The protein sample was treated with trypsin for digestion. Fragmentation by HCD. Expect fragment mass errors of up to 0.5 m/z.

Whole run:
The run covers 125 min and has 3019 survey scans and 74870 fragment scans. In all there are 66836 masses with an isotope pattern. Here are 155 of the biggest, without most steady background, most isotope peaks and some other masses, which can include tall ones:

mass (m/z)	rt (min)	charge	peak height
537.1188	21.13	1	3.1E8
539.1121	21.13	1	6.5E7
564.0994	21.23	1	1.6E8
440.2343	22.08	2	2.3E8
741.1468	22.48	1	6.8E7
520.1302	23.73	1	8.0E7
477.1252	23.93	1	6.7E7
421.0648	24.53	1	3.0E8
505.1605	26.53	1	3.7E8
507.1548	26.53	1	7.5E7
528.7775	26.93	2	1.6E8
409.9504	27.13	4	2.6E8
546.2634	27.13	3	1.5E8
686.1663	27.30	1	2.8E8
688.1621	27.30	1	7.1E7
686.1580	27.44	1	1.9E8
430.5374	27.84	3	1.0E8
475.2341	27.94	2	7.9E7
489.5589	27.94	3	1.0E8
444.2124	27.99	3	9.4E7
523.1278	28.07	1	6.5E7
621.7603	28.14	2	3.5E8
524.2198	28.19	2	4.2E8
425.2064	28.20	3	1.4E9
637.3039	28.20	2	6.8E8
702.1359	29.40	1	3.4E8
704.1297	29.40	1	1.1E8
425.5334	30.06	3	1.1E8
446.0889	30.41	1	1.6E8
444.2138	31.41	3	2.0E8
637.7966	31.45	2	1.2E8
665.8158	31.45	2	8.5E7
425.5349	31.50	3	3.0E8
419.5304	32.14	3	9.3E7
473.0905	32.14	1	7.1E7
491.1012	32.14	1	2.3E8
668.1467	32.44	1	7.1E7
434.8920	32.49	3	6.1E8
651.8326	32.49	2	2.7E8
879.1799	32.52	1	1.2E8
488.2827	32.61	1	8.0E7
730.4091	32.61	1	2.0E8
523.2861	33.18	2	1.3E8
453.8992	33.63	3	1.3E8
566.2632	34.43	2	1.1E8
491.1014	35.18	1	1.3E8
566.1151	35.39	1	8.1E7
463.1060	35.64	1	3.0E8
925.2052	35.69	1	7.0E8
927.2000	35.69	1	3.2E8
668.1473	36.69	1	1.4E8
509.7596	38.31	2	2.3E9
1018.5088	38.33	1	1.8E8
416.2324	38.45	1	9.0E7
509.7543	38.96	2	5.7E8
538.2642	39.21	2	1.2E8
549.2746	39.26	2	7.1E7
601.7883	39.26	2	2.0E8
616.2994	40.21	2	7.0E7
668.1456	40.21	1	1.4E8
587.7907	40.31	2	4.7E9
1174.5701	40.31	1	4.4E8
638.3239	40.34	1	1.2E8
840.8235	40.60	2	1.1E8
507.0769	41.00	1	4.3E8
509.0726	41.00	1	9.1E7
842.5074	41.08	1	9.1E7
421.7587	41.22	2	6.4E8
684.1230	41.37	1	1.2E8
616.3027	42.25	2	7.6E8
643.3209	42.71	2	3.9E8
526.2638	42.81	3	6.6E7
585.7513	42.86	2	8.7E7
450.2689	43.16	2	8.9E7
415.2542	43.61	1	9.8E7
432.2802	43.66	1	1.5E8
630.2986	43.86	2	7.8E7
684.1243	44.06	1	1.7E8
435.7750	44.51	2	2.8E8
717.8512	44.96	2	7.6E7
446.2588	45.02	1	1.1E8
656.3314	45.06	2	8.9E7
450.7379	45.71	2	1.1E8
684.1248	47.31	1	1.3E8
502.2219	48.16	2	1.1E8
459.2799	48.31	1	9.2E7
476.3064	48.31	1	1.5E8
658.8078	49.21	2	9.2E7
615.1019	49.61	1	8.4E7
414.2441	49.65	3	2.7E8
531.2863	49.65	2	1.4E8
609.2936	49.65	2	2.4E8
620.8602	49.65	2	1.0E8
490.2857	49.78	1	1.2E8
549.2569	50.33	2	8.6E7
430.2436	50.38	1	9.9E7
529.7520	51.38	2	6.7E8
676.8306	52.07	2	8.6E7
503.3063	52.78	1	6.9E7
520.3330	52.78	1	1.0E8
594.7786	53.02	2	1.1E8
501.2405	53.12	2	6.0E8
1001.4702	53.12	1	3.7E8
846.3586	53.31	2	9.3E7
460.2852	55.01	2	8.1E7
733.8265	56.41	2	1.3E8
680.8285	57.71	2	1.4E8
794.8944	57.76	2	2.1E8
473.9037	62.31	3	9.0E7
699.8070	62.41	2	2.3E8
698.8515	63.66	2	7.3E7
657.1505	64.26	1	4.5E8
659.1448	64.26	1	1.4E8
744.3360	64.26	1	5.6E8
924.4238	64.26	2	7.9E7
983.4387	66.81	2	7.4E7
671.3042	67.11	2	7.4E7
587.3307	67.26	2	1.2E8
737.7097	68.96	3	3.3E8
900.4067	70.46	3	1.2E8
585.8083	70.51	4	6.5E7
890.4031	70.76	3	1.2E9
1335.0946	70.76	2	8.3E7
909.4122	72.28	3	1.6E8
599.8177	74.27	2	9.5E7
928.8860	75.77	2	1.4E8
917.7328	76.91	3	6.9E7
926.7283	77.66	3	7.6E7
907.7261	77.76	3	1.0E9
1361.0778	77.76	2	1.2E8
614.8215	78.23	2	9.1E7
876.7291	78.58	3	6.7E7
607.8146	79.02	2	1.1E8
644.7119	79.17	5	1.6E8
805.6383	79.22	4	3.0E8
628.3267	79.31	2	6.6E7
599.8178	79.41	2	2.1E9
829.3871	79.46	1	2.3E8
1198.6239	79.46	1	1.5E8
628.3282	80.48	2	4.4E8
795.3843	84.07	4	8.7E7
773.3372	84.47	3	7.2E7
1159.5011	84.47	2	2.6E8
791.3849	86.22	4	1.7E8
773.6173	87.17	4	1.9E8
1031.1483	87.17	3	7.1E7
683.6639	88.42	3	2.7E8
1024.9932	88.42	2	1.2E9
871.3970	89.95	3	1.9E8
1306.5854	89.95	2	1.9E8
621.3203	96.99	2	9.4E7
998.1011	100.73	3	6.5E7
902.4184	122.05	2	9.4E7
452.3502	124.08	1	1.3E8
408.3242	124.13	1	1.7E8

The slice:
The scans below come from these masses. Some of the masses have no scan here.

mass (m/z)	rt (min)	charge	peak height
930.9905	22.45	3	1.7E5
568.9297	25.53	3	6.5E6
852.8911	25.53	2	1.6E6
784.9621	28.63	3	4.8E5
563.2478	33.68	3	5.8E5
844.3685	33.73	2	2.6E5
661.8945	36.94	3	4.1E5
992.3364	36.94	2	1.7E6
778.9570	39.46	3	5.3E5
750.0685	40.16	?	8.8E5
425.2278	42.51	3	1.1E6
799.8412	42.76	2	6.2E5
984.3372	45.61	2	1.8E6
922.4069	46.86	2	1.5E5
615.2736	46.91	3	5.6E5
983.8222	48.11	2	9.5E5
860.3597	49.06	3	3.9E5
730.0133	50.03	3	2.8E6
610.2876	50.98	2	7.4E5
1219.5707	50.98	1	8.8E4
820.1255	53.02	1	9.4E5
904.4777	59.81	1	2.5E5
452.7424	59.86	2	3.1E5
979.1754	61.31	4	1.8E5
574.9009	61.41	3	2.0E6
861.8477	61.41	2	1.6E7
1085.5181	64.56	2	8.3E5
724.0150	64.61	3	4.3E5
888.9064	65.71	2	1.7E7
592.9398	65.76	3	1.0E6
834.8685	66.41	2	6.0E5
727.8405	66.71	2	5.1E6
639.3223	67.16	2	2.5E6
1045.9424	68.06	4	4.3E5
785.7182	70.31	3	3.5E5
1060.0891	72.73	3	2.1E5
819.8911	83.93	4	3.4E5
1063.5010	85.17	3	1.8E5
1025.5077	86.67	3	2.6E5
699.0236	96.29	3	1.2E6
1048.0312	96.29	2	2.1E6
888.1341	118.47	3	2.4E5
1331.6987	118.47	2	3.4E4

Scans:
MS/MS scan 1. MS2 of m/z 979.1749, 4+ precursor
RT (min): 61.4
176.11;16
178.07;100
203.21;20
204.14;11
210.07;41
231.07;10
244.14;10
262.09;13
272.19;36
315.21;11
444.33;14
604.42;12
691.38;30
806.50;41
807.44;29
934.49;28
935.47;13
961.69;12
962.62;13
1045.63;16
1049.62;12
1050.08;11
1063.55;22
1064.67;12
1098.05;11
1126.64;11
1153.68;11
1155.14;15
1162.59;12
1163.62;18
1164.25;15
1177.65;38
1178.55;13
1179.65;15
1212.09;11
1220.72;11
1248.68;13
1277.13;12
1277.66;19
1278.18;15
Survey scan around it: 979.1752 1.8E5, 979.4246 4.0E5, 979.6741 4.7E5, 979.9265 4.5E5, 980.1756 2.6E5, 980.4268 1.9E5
Call: MVQEQC[+57.0215]C[+57.0215]HNQLEELHC[+57.0215]ATGINLANEQDSC[+57.0215]TAPR, 90%
Fragment annotation: {"272.19": "y2", "444.33": "y4", "604.42": "y5", "691.38": "y6", "806.50": "y7", "934.49": "y8", "1063.55": "y9", "1177.65": "y10", "1248.68": "y11", "231.07": "b2", "1163.62": "b19^2+", "1277.13": "b21^2+", "203.21": "a2", "935.47": "y8 isotope", "1064.67": "y9 isotope", "1178.55": "y10 isotope"}

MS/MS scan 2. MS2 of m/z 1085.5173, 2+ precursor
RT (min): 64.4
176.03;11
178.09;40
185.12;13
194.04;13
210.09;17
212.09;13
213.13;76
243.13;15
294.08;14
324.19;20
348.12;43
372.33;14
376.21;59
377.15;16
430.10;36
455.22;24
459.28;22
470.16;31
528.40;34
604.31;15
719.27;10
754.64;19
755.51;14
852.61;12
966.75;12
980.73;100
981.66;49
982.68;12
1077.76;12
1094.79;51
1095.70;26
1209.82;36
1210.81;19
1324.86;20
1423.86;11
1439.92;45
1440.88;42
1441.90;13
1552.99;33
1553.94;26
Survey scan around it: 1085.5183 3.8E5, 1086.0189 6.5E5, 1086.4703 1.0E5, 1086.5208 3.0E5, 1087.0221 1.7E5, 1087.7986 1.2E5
Call: [+42.0106]-AEPDYIDDDNPELIRPQK, 99%
Fragment annotation: {"372.33": "y3", "528.40": "y4", "754.64": "y6", "980.73": "y8", "1094.79": "y9", "1209.82": "y10", "1324.86": "y11", "1439.92": "y12", "1552.99": "y13", "243.13": "b2", "455.22": "b4", "1077.76": "y9-NH3", "981.66": "y8 isotope", "1095.70": "y9 isotope", "1210.81": "y10 isotope", "1440.88": "y12 isotope", "1553.94": "y13 isotope"}

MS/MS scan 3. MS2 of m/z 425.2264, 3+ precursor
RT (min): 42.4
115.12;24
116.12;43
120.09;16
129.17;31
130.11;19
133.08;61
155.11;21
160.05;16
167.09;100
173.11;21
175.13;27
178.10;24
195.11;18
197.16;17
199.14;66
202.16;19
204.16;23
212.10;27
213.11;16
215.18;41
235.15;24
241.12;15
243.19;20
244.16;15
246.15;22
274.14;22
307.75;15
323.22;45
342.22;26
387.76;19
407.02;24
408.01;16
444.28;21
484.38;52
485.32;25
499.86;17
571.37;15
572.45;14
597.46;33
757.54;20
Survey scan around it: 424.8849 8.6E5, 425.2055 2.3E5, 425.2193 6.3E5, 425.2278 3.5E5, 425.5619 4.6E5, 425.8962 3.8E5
Call: KQENQANKGTR, 55%
Fragment annotation: {"175.13": "y1", "167.09": "y3^2+", "387.76": "y7^2+", "129.17": "b2^2+", "499.86": "b9^2+", "444.28": "y4-NH3"}

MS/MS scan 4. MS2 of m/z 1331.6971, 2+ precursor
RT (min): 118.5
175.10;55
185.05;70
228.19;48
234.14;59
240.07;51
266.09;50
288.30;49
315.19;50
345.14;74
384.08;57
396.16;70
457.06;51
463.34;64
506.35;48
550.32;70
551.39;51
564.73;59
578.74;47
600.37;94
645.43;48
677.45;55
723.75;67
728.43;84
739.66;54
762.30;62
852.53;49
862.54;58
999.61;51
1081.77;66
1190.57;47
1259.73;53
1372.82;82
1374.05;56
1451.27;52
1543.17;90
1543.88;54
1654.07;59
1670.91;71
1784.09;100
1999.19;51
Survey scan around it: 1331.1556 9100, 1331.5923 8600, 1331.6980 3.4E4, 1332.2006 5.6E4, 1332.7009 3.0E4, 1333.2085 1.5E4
Call: YC[+57.0215]VQLSQIQGLISSVEEQLAQLR, 99%
Fragment annotation: {"175.10": "y1", "288.30": "y2", "600.37": "y5", "728.43": "y6", "1259.73": "y11", "1372.82": "y12", "1670.91": "y15", "1784.09": "y16", "1999.19": "y18"}

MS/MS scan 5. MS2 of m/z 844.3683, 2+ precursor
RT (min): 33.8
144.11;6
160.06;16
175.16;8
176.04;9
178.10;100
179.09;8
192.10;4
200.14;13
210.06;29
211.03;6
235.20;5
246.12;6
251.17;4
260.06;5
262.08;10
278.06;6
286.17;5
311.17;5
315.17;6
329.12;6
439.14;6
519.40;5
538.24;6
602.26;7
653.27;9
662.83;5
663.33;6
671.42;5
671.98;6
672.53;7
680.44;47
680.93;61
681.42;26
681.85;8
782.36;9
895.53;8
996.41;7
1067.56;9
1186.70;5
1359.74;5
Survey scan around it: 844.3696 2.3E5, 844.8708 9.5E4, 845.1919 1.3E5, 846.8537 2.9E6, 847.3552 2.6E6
Call: AKEYEATLEDC[+57.0215]C[+57.0215]AK, 99%
Fragment annotation: {"538.24": "y4", "653.27": "y5", "782.36": "y6", "895.53": "y7", "996.41": "y8", "1067.56": "y9", "1359.74": "y11", "680.44": "y11^2+", "200.14": "b2", "329.12": "b3", "671.42": "y11-H2O^2+", "311.17": "b3-H2O"}

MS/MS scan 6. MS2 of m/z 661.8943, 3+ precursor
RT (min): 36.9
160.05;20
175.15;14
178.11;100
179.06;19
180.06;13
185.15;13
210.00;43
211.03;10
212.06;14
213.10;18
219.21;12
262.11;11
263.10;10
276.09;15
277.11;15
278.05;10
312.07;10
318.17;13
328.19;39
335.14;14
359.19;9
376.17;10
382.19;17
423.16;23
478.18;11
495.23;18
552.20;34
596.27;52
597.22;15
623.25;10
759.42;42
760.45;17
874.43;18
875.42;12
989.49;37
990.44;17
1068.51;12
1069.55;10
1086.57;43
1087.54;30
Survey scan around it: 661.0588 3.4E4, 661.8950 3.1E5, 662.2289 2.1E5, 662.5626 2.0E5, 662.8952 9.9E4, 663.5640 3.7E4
Call: C[+57.0215]DM[+15.9949]EVSC[+57.0215]PDDYTC[+57.0215]C[+57.0215]R, 99%
Fragment annotation: {"175.15": "y1", "335.14": "y2", "495.23": "y3", "596.27": "y4", "759.42": "y5", "874.43": "y6", "989.49": "y7", "1086.57": "y8", "276.09": "b2", "423.16": "b3", "552.20": "b4", "318.17": "y2-NH3", "478.18": "y3-NH3", "623.25": "a5", "597.22": "y4 isotope", "760.45": "y5 isotope", "875.42": "y6 isotope", "990.44": "y7 isotope", "1087.54": "y8 isotope"}

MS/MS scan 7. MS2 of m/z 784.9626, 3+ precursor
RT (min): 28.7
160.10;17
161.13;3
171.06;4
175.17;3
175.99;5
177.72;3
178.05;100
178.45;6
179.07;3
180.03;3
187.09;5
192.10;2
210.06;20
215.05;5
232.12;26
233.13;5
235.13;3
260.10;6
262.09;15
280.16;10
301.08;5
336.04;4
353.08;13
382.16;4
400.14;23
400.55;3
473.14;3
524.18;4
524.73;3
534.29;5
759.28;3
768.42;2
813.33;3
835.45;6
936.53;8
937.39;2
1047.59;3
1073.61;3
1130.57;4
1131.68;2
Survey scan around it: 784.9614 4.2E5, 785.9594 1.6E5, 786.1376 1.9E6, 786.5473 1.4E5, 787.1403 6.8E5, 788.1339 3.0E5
Call: C[+57.0215]VN[+0.9840]GQC[+57.0215]VC[+57.0215]DEGHTGEDC[+57.0215]AQR, 55%
Fragment annotation: {"175.17": "y1", "534.29": "y4", "835.45": "y7", "936.53": "y8", "1073.61": "y9", "1130.57": "y10", "1047.59": "y18^2+", "260.10": "b2", "232.12": "a2", "937.39": "y8 isotope", "1131.68": "y10 isotope"}

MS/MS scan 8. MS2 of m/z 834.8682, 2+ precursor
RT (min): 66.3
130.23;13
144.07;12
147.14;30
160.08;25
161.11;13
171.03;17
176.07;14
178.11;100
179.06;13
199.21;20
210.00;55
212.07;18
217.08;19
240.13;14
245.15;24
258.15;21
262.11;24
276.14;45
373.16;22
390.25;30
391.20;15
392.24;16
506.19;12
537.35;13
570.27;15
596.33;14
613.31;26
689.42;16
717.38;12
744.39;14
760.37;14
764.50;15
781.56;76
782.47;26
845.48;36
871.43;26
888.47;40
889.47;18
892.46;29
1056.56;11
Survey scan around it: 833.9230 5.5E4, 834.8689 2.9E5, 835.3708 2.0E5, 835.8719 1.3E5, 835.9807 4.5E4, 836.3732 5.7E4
Call: [+43.0058]-TSEDHFQPFFNEK, 70%
Fragment annotation: {"147.14": "y1", "276.14": "y2", "390.25": "y3", "537.35": "y4", "781.56": "y6", "1056.56": "y8", "613.31": "b5", "760.37": "b6", "888.47": "b7", "258.15": "y2-H2O", "373.16": "y3-NH3", "892.46": "y7-NH3", "871.43": "b7-NH3", "782.47": "y6 isotope", "889.47": "b7 isotope"}

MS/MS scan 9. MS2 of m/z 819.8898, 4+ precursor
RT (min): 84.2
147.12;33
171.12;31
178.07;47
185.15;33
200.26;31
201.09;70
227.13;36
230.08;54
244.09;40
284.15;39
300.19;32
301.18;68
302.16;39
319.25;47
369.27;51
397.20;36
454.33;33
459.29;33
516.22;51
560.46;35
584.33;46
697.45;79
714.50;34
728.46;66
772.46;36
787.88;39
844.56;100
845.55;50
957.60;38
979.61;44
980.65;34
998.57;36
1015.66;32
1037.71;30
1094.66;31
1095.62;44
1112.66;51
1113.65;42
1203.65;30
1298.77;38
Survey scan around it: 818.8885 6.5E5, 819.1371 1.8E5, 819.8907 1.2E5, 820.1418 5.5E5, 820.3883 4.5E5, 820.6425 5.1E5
Call: not identified

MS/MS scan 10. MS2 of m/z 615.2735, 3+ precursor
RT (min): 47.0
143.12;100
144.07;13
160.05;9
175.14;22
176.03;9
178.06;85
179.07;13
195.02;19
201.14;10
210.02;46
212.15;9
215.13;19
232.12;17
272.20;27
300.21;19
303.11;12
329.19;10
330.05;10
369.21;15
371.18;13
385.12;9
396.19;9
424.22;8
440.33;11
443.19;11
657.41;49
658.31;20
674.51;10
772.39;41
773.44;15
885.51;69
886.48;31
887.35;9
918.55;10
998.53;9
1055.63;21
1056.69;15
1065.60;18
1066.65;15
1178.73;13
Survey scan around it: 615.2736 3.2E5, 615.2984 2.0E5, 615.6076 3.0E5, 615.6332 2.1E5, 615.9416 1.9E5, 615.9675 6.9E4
Call: GLEAEEC[+57.0215]GILDGC[+57.0215]AHGR, 99%
Fragment annotation: {"175.14": "y1", "232.12": "y2", "369.21": "y3", "440.33": "y4", "657.41": "y6", "329.19": "y6^2+", "772.39": "y7", "885.51": "y8", "998.53": "y9", "1055.63": "y10", "300.21": "b3", "371.18": "b4", "215.13": "y2-NH3", "143.12": "a2", "272.20": "a3", "443.19": "y8^2+ or y12-H2O^3+", "658.31": "y6 isotope", "773.44": "y7 isotope", "886.48": "y8 isotope", "1056.69": "y10 isotope"}

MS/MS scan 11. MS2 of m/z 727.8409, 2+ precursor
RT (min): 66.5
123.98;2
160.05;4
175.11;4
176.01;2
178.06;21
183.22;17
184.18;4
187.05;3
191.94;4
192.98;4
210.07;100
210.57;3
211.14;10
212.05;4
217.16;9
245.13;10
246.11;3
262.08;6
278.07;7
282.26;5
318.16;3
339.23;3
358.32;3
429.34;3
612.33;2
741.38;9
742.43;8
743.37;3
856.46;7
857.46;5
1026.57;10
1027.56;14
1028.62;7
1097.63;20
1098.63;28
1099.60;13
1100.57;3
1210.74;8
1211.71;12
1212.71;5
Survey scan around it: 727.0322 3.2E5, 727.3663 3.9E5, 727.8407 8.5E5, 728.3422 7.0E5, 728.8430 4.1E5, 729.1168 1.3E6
Call: FPLAGLDENYC[+57.0215]R, 99%
Fragment annotation: {"175.11": "y1", "612.33": "y4", "741.38": "y5", "856.46": "y6", "1026.57": "y8", "1097.63": "y9", "1210.74": "y10", "245.13": "b2", "358.32": "b3", "429.34": "b4", "318.16": "y2-NH3", "217.16": "a2"}

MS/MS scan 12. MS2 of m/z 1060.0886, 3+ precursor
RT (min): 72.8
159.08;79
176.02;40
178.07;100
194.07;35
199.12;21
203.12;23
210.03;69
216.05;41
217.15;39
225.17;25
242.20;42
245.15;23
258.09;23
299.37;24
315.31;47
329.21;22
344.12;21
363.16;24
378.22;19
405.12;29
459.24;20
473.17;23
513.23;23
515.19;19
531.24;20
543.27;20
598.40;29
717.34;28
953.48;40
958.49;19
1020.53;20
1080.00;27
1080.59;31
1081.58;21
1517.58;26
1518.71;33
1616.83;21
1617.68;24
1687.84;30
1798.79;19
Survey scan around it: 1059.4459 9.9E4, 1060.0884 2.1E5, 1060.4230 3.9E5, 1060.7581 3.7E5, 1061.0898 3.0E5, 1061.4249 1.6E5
Call: LQSGAWGC[+57.0215]C[+57.0215]PFVQAVC[+57.0215]C[+57.0215]EDHVHC[+57.0215]C[+57.0215]PSG, 90%
Fragment annotation: {"717.34": "y6", "953.48": "y8", "1517.58": "y12", "1616.83": "y13", "1687.84": "y14", "1080.00": "y18^2+", "242.20": "b2", "329.21": "b3", "1020.53": "b9", "1798.79": "y15-NH3", "225.17": "b2-NH3", "159.08": "immonium W", "1617.68": "y13 isotope"}

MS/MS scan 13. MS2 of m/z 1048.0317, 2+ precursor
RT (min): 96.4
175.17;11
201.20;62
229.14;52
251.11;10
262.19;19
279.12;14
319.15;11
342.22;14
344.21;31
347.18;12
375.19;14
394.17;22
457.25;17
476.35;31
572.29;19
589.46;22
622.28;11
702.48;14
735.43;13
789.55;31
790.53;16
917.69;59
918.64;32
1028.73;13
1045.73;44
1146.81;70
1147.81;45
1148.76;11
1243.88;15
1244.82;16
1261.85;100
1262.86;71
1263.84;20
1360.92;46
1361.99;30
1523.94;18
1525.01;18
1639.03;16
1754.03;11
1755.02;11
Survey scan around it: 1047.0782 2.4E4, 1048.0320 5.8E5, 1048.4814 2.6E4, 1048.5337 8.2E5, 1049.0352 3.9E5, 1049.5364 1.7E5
Call: DLLDDYVN[+0.9840]TQGASLLTLSR, 95%
Fragment annotation: {"175.17": "y1", "262.19": "y2", "375.19": "y3", "476.35": "y4", "589.46": "y5", "702.48": "y6", "789.55": "y7", "917.69": "y9", "1045.73": "y10", "1146.81": "y11", "1261.85": "y12", "1360.92": "y13", "1523.94": "y14", "1639.03": "y15", "1754.03": "y16", "229.14": "b2", "342.22": "b3", "457.25": "b4", "572.29": "b5", "735.43": "b6", "1028.73": "y10-NH3", "1243.88": "y12-H2O", "1244.82": "y12-NH3", "201.20": "a2", "790.53": "y7 isotope", "918.64": "y9 isotope", "1147.81": "y11 isotope", "1262.86": "y12 isotope", "1361.99": "y13 isotope", "1525.01": "y14 isotope", "1755.02": "y16 isotope"}

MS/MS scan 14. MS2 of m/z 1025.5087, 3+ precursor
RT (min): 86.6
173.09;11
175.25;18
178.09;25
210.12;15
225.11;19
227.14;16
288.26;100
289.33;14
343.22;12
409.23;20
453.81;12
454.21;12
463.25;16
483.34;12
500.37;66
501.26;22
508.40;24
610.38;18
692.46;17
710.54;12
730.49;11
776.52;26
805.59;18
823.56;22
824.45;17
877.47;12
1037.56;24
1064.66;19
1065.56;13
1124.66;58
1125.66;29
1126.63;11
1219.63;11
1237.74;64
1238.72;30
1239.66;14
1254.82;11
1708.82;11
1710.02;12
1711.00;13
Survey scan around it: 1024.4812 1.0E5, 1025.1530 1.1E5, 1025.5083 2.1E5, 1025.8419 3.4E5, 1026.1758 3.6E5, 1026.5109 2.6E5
Call: HSIAVTTLTSAGNIGEDGILSC[+57.0215]TFEPDIR, 99%
Fragment annotation: {"175.25": "y1", "288.26": "y2", "500.37": "y4", "776.52": "y6", "877.47": "y7", "1037.56": "y8", "1124.66": "y9", "1237.74": "y10", "1708.82": "y15", "225.11": "b2", "409.23": "b4", "508.40": "b5", "710.54": "b7", "823.56": "b8", "463.25": "b9^2+", "483.34": "y4-NH3", "1219.63": "y10-H2O", "692.46": "b7-H2O", "805.59": "b8-H2O", "1064.66": "b11-H2O", "501.26": "y4 isotope", "1065.56": "b11-H2O isotope", "1125.66": "y9 isotope", "1238.72": "y10 isotope"}

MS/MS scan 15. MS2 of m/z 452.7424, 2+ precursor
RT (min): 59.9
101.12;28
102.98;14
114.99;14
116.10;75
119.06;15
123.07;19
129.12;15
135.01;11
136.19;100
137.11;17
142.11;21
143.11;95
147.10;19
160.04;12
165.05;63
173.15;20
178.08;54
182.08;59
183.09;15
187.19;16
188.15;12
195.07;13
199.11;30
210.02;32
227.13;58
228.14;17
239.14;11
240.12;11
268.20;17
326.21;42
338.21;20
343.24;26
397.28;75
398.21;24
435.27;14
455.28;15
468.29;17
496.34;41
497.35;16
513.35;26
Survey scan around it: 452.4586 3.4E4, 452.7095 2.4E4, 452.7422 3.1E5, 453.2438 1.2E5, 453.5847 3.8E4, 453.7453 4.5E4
Call: GIPEVQVY, 95%
Fragment annotation: {"182.08": "y1", "268.20": "b3", "397.28": "b4", "496.34": "b5", "143.11": "a2", "136.19": "immonium Y", "398.21": "b4 isotope", "497.35": "b5 isotope"}

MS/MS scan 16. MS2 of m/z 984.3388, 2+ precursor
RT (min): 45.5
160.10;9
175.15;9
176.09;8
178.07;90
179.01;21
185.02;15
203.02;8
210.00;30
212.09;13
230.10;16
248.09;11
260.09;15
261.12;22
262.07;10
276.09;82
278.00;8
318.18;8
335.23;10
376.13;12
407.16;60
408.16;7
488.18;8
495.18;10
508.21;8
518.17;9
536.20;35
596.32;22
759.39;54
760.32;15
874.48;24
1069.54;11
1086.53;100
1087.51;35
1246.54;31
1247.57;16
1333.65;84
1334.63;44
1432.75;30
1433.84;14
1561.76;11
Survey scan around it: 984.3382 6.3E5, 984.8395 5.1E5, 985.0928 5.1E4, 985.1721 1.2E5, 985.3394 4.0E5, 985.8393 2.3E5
Relative to scan 6, this peptide measures about 16.00 Da lighter. The peaks in common include scan 6's b2, y1, y2, y3, y4, y5, y6 and y8. Moved by the same mass: that scan's b3 to 407.16, b4 to 536.20.
Call: C[+57.0215]DMEVSC[+57.0215]PDDYTC[+57.0215]C[+57.0215]R, 99%
Fragment annotation: {"175.15": "y1", "335.23": "y2", "495.18": "y3", "596.32": "y4", "759.39": "y5", "874.48": "y6", "1086.53": "y8", "1246.54": "y9", "1333.65": "y10", "1432.75": "y11", "1561.76": "y12", "276.09": "b2", "407.16": "b3", "536.20": "b4", "318.18": "y2-NH3", "1069.54": "y8-NH3", "518.17": "b4-H2O", "248.09": "a2", "508.21": "a4", "408.16": "b3 isotope", "760.32": "y5 isotope", "1087.51": "y8 isotope", "1247.57": "y9 isotope", "1334.63": "y10 isotope", "1433.84": "y11 isotope"}

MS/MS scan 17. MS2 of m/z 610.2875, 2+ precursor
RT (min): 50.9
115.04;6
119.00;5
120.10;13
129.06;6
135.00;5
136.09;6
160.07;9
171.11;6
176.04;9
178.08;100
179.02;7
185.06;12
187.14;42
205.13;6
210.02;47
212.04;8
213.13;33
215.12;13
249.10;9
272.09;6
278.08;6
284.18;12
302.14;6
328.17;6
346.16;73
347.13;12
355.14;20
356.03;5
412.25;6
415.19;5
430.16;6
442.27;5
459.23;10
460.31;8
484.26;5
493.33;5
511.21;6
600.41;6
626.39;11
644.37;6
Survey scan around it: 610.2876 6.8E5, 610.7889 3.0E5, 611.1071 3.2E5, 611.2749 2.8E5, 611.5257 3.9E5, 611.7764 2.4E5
Call: DVSASTTVLPDD, 99%
Fragment annotation: {"249.10": "y2", "346.16": "y3", "459.23": "y4", "215.12": "b2", "302.14": "b3", "328.17": "y3-H2O", "284.18": "b3-H2O", "355.14": "b4-H2O", "644.37": "b7-H2O", "187.14": "a2", "356.03": "b4-H2O isotope"}

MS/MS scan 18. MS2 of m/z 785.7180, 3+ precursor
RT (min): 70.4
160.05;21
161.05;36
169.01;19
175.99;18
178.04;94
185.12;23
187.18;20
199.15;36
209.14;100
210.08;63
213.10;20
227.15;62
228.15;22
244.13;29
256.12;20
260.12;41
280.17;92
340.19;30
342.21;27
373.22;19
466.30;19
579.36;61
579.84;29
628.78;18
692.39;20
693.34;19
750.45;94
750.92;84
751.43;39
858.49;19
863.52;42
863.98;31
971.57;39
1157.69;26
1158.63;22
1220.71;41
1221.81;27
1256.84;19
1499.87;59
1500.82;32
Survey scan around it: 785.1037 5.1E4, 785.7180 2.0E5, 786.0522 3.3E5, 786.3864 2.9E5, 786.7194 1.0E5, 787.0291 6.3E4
Call: AHAPAC[+57.0215]HLLGEVQDPELEGGLAA, 99%
Fragment annotation: {"161.05": "y2", "209.14": "b2", "280.17": "b3", "373.22": "b7^2+", "858.49": "b8", "1157.69": "b11", "579.36": "b11^2+", "1256.84": "b12", "628.78": "b12^2+", "1499.87": "b14", "750.45": "b14^2+", "863.52": "b16^2+", "971.57": "y10 or b9", "1158.63": "b11 isotope", "1500.82": "b14 isotope"}

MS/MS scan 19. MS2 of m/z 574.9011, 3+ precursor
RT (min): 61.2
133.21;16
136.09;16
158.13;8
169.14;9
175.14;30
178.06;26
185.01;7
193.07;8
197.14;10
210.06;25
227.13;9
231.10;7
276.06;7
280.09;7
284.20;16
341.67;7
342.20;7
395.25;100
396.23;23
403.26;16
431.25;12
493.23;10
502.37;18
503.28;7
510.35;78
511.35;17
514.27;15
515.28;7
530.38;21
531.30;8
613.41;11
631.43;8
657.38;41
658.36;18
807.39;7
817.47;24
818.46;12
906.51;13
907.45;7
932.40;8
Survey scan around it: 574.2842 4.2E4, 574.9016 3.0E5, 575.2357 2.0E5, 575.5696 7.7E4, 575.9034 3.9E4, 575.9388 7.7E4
Call: VPEGFTC[+57.0215]DC[+57.0215]FDGYR, 99%
Fragment annotation: {"175.14": "y1", "395.25": "y3", "510.35": "y4", "657.38": "y5", "817.47": "y6", "932.40": "y7", "197.14": "b2", "530.38": "b5", "631.43": "b6", "906.51": "b8", "158.13": "y1-NH3", "493.23": "y4-NH3", "613.41": "b6-H2O", "169.14": "a2", "502.37": "a5", "136.09": "immonium Y", "511.35": "y4 isotope", "531.30": "b5 isotope", "658.36": "y5 isotope", "818.46": "y6 isotope", "907.45": "b8 isotope"}

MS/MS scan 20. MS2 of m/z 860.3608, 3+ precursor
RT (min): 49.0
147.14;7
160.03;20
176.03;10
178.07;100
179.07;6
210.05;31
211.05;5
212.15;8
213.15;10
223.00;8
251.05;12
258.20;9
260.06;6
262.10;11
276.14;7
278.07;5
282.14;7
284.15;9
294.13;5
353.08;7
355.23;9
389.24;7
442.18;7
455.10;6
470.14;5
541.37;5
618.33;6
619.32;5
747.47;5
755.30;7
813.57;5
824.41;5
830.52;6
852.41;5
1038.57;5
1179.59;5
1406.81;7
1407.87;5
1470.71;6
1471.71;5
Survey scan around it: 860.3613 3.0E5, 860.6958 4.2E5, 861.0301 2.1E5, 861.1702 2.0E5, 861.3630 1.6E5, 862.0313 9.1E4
Call: [+57.0215]-TPDAVDGC[+57.0215]HVSC[+57.0215]SELM[+15.9949]ENDIEK, 35%
Fragment annotation: {"147.14": "y1", "276.14": "y2", "389.24": "y3", "618.33": "y5", "747.47": "y6", "1470.71": "y12", "442.18": "b4", "541.37": "b5", "1038.57": "b18^2+", "258.20": "y2-H2O", "353.08": "b3-H2O", "262.10": "b5-H2O^2+", "1471.71": "y12 isotope"}

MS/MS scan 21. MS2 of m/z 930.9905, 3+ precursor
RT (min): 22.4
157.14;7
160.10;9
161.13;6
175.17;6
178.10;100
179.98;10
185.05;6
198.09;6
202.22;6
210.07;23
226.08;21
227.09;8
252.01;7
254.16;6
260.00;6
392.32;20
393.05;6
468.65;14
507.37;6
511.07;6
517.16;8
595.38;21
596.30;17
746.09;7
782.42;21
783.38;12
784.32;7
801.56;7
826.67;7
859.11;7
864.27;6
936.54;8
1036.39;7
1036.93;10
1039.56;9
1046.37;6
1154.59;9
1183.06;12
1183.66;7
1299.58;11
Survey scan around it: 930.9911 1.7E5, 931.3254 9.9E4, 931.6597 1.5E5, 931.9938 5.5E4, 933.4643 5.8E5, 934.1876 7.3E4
Call: SNPQC[+57.0215]DGNEDC[+57.0215]TDGSDEKDC[+57.0215]DC[+57.0215]GR, 90%
Fragment annotation: {"175.17": "y1", "392.32": "y3", "507.37": "y4", "254.16": "y4^2+", "782.42": "y6", "1039.56": "y8", "1154.59": "y9", "1183.06": "y20^2+", "864.27": "y22^3+", "202.22": "b2", "157.14": "y1-H2O", "185.05": "b2-NH3", "783.38": "y6 isotope"}

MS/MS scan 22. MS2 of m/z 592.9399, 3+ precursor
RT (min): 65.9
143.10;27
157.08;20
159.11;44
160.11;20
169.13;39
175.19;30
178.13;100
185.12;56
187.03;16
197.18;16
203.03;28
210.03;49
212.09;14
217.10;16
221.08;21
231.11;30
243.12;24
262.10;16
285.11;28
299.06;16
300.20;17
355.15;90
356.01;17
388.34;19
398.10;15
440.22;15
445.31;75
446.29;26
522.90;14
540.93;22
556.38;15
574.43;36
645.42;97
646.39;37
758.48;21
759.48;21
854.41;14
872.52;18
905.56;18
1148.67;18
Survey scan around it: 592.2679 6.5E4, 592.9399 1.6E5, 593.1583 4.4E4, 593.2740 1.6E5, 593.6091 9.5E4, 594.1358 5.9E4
Call: DDSDPVGGEFLAEGGGVR, 99%
Fragment annotation: {"175.19": "y1", "388.34": "y4", "445.31": "y5", "574.43": "y6", "645.42": "y7", "758.48": "y8", "905.56": "y9", "1148.67": "y12", "231.11": "b2", "217.10": "b4^2+", "872.52": "b9", "556.38": "y6-H2O", "300.20": "b3-H2O", "854.41": "b9-H2O", "446.29": "y5 isotope", "646.39": "y7 isotope"}

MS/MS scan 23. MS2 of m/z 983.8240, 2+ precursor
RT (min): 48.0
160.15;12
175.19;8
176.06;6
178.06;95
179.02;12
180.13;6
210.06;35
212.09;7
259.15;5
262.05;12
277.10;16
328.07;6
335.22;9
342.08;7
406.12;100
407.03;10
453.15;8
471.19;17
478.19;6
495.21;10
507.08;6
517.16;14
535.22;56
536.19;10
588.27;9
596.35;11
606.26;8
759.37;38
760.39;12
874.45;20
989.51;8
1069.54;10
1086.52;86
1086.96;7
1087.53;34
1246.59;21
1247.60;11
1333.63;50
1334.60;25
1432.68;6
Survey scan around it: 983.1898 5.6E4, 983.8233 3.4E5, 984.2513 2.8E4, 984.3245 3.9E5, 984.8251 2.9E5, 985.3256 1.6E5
Relative to scan 6, this peptide measures about 17.03 Da lighter. Shared peaks include that scan's y1, y2, y3, y4, y5, y6, y7 and y8. Moved by the same mass: scan 6's b2 to 259.15, b3 to 406.12, b4 to 535.22.
Call: C[+39.9949]DM[+15.9949]EVSC[+57.0215]PDDYTC[+57.0215]C[+57.0215]R, 75%
Fragment annotation: {"175.19": "y1", "335.22": "y2", "495.21": "y3", "596.35": "y4", "759.37": "y5", "874.45": "y6", "989.51": "y7", "1086.52": "y8", "1246.59": "y9", "1333.63": "y10", "1432.68": "y11", "259.15": "b2", "406.12": "b3", "535.22": "b4", "478.19": "y3-NH3", "1069.54": "y8-NH3", "517.16": "b4-H2O", "507.08": "a4", "606.26": "a5", "407.03": "b3 isotope", "536.19": "b4 isotope", "760.39": "y5 isotope", "1247.60": "y9 isotope", "1334.60": "y10 isotope"}

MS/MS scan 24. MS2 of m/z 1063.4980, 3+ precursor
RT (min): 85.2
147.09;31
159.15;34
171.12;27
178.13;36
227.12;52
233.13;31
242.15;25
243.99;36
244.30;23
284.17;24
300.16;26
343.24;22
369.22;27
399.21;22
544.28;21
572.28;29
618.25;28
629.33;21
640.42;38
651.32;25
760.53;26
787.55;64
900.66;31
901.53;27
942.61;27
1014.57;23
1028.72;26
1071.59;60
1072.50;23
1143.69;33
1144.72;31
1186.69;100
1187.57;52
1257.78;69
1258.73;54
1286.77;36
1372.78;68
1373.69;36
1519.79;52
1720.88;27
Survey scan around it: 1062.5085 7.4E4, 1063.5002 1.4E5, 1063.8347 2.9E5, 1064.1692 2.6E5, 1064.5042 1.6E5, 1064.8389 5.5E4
Call: unknown

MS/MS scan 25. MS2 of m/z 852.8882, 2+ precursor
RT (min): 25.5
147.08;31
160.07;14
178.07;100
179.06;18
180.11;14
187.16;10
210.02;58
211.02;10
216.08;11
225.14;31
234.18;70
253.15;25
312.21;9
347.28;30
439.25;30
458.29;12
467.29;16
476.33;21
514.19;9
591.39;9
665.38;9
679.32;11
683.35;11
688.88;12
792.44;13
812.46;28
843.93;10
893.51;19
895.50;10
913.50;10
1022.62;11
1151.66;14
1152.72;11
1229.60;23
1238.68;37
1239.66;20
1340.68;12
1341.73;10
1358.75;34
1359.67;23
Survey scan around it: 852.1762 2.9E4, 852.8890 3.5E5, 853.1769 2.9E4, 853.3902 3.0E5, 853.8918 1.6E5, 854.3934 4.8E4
Call: LTDHSEETNSDELSK, 90%
Fragment annotation: {"147.08": "y1", "234.18": "y2", "347.28": "y3", "476.33": "y4", "591.39": "y5", "792.44": "y7", "893.51": "y8", "1022.62": "y9", "1151.66": "y10", "1238.68": "y11", "467.29": "b4", "683.35": "b6", "812.46": "b7", "913.50": "b8", "1229.60": "b11", "1358.75": "b12", "458.29": "y4-H2O", "312.21": "b3-H2O", "665.38": "b6-H2O", "895.50": "b8-H2O", "1340.68": "b12-H2O", "187.16": "a2", "439.25": "a4", "843.93": "p-H2O^2+", "1152.72": "y10 isotope", "1239.66": "y11 isotope", "1341.73": "b12-H2O isotope", "1359.67": "b12 isotope"}

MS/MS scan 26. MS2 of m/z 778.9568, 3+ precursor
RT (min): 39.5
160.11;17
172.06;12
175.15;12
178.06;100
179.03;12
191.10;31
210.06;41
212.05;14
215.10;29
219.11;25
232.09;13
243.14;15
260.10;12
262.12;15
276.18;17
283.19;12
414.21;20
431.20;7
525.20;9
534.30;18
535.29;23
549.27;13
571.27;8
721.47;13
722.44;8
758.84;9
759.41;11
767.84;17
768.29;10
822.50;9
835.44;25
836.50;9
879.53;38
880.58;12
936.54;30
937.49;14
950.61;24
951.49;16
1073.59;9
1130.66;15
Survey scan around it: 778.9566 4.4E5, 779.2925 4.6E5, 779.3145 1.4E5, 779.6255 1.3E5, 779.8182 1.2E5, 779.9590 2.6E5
Call: C[+39.9949]VNGQC[+57.0215]VC[+57.0215]DEGHTGEDC[+57.0215]AQR, 40%
Fragment annotation: {"175.15": "y1", "534.30": "y4", "835.44": "y7", "936.54": "y8", "1073.59": "y9", "1130.66": "y10", "767.84": "y13^2+", "243.14": "b2", "414.21": "b4", "758.84": "y13-H2O^2+", "525.20": "b5-NH3", "215.10": "a2", "836.50": "y7 isotope", "937.49": "y8 isotope"}

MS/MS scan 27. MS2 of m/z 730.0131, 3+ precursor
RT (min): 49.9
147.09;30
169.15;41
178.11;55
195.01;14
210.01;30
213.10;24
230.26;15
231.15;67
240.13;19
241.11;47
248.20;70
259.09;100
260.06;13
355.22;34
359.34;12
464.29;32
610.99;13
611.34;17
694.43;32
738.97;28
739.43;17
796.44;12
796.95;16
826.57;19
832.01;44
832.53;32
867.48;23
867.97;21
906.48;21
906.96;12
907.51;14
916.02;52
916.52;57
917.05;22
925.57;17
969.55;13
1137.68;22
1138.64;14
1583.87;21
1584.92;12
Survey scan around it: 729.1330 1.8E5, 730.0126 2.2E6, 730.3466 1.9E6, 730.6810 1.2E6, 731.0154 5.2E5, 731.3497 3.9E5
Call: EEVPAADLSDRVPDTESETK, 99%
Fragment annotation: {"147.09": "y1", "248.20": "y2", "464.29": "y4", "694.43": "y6", "906.48": "y8", "796.44": "y14^2+", "832.01": "y15^2+", "867.48": "y16^2+", "916.02": "y17^2+", "611.34": "y17^3+", "259.09": "b2", "230.26": "y2-H2O", "241.11": "b2-H2O", "231.15": "a2", "738.97": "y13^2+ or b14-H2O^2+"}

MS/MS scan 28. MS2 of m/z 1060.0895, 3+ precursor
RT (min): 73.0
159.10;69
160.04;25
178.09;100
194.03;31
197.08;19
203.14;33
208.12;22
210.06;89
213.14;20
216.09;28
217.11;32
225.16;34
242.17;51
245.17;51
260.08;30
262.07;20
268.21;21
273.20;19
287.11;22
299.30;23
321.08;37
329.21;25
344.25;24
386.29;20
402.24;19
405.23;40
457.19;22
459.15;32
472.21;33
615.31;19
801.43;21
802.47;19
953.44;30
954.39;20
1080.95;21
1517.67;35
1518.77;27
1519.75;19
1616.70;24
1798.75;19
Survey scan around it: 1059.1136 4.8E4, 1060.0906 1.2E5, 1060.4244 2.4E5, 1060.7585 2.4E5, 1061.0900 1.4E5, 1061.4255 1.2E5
Same precursor as scan 12 and at about the same time. The peaks in common include that scan's b2, b3, y8, y12 and y13.
Call: LQSGAWGC[+57.0215]C[+57.0215]PFVQAVC[+57.0215]C[+57.0215]EDHVHC[+57.0215]C[+57.0215]PSG, 90%
Fragment annotation: {"260.08": "y3", "953.44": "y8", "1517.67": "y12", "1616.70": "y13", "242.17": "b2", "329.21": "b3", "386.29": "b4", "457.19": "b5", "402.24": "y4-H2O", "1798.75": "y15-NH3", "225.16": "b2-NH3", "615.31": "a6", "159.10": "immonium W", "954.39": "y8 isotope", "1518.77": "y12 isotope"}

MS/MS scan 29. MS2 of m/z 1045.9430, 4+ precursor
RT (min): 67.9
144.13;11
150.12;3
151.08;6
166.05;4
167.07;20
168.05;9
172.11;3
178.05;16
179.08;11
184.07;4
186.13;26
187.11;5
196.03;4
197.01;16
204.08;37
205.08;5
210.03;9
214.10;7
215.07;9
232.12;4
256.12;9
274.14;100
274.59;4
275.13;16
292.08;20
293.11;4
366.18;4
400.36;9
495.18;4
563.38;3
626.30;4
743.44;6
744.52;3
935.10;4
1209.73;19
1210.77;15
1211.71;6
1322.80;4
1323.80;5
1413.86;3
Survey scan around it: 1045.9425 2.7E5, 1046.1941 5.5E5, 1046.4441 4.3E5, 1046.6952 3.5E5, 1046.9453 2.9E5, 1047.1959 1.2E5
Call: C[+57.0215]IC[+57.0215]NSGYEVDSTGKNC[+57.0215]VDINEC[+57.0215]VLNSLLC[+57.0215]D[+57.0215]NGQC[+57.0215]R, 10%; alternatively C[+57.0215]IC[+57.0215]NSGYEVD[+57.0215]STGKNC[+57.0215]VDINEC[+57.0215]VLNSLLC[+57.0215]DNGQC[+57.0215]R, 5%; alternatively C[+57.0215]IC[+57.0215]NSGYEVDSTGKNC[+57.0215]VD[+57.0215]INEC[+57.0215]VLNSLLC[+57.0215]DNGQC[+57.0215]R, 5%; alternatively C[+57.0215]IC[+57.0215]NSGYE[+57.0215]VDSTGKNC[+57.0215]VDINEC[+57.0215]VLNSLLC[+57.0215]DNGQC[+57.0215]R, 5%
Fragment annotation for the leading candidate: {"232.12": "y3^2+", "274.14": "b2", "256.12": "b2-H2O"}

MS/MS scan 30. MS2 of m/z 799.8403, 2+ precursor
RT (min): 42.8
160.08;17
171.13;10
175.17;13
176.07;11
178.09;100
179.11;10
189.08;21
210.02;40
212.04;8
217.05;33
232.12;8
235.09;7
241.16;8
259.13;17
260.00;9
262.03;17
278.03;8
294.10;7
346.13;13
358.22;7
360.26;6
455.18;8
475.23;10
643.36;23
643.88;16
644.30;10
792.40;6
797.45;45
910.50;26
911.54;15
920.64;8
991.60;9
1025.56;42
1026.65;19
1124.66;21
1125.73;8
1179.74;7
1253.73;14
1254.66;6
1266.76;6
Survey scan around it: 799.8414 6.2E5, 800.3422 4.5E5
Call: SEEEVDINYC[+57.0215]QGR, 99%
Fragment annotation: {"175.17": "y1", "232.12": "y2", "360.26": "y3", "797.45": "y6", "910.50": "y7", "1025.56": "y8", "1124.66": "y9", "1253.73": "y10", "217.05": "b2", "346.13": "b3", "475.23": "b4", "189.08": "a2", "911.54": "y7 isotope", "1026.65": "y8 isotope", "1125.73": "y9 isotope", "1254.66": "y10 isotope"}

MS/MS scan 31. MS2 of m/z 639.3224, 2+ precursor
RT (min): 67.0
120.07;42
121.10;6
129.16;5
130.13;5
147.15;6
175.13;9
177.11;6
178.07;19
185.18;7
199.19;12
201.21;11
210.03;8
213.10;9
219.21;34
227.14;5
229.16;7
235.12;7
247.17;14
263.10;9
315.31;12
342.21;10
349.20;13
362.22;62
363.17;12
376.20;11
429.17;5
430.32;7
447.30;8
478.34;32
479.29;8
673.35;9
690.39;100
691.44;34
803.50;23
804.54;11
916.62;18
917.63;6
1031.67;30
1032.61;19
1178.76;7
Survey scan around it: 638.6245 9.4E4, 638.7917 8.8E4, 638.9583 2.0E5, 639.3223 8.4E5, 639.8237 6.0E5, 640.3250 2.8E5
Call: VFDILPDESSR, 99%
Fragment annotation: {"175.13": "y1", "349.20": "y3", "478.34": "y4", "690.39": "y6", "803.50": "y7", "916.62": "y8", "1031.67": "y9", "1178.76": "y10", "247.17": "b2", "362.22": "b3", "673.35": "y6-NH3", "229.16": "b2-H2O", "219.21": "a2", "447.30": "a4", "120.07": "immonium F", "363.17": "b3 isotope", "479.29": "y4 isotope", "691.44": "y6 isotope", "804.54": "y7 isotope", "917.63": "y8 isotope", "1032.61": "y9 isotope"}

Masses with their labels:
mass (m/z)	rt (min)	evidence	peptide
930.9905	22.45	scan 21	SNPQC[+57.0215]DGNEDC[+57.0215]TDGSDEKDC[+57.0215]DC[+57.0215]GR
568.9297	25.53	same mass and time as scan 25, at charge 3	LTDHSEETNSDELSK
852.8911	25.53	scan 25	LTDHSEETNSDELSK
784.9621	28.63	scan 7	C[+57.0215]VN[+0.9840]GQC[+57.0215]VC[+57.0215]DEGHTGEDC[+57.0215]AQR (uncertain)
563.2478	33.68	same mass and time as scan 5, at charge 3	AKEYEATLEDC[+57.0215]C[+57.0215]AK
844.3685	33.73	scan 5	AKEYEATLEDC[+57.0215]C[+57.0215]AK
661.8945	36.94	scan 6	C[+57.0215]DM[+15.9949]EVSC[+57.0215]PDDYTC[+57.0215]C[+57.0215]R
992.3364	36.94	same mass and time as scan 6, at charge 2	C[+57.0215]DM[+15.9949]EVSC[+57.0215]PDDYTC[+57.0215]C[+57.0215]R
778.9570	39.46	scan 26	C[+39.9949]VNGQC[+57.0215]VC[+57.0215]DEGHTGEDC[+57.0215]AQR (only a guess)
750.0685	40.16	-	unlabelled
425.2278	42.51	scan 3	KQENQANKGTR (uncertain)
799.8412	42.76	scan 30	SEEEVDINYC[+57.0215]QGR
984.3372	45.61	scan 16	C[+57.0215]DMEVSC[+57.0215]PDDYTC[+57.0215]C[+57.0215]R
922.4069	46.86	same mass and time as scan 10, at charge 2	GLEAEEC[+57.0215]GILDGC[+57.0215]AHGR
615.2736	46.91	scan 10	GLEAEEC[+57.0215]GILDGC[+57.0215]AHGR
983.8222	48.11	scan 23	C[+39.9949]DM[+15.9949]EVSC[+57.0215]PDDYTC[+57.0215]C[+57.0215]R (uncertain)
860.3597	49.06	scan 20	[+57.0215]-TPDAVDGC[+57.0215]HVSC[+57.0215]SELM[+15.9949]ENDIEK (only a guess)
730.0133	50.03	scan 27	EEVPAADLSDRVPDTESETK
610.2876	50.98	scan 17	DVSASTTVLPDD
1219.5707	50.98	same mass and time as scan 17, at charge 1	DVSASTTVLPDD
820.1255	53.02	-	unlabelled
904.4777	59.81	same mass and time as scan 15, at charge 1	GIPEVQVY
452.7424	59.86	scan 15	GIPEVQVY
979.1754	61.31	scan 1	MVQEQC[+57.0215]C[+57.0215]HNQLEELHC[+57.0215]ATGINLANEQDSC[+57.0215]TAPR
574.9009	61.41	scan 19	VPEGFTC[+57.0215]DC[+57.0215]FDGYR
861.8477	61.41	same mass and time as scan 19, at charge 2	VPEGFTC[+57.0215]DC[+57.0215]FDGYR
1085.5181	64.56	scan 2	[+42.0106]-AEPDYIDDDNPELIRPQK
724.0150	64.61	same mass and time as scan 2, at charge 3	[+42.0106]-AEPDYIDDDNPELIRPQK
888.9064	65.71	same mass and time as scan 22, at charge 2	DDSDPVGGEFLAEGGGVR
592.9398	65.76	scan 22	DDSDPVGGEFLAEGGGVR
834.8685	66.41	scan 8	[+43.0058]-TSEDHFQPFFNEK (uncertain)
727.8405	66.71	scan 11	FPLAGLDENYC[+57.0215]R
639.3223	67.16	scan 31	VFDILPDESSR
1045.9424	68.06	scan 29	C[+57.0215]IC[+57.0215]NSGYEVDSTGKNC[+57.0215]VDINEC[+57.0215]VLNSLLC[+57.0215]D[+57.0215]NGQC[+57.0215]R (only a guess)
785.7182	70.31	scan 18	AHAPAC[+57.0215]HLLGEVQDPELEGGLAA
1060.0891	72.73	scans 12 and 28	LQSGAWGC[+57.0215]C[+57.0215]PFVQAVC[+57.0215]C[+57.0215]EDHVHC[+57.0215]C[+57.0215]PSG
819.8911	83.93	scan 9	unlabelled
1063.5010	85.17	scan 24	unlabelled
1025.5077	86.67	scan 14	HSIAVTTLTSAGNIGEDGILSC[+57.0215]TFEPDIR
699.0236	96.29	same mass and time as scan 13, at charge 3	DLLDDYVN[+0.9840]TQGASLLTLSR
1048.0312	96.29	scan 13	DLLDDYVN[+0.9840]TQGASLLTLSR
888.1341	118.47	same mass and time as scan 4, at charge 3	YC[+57.0215]VQLSQIQGLISSVEEQLAQLR
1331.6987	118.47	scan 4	YC[+57.0215]VQLSQIQGLISSVEEQLAQLR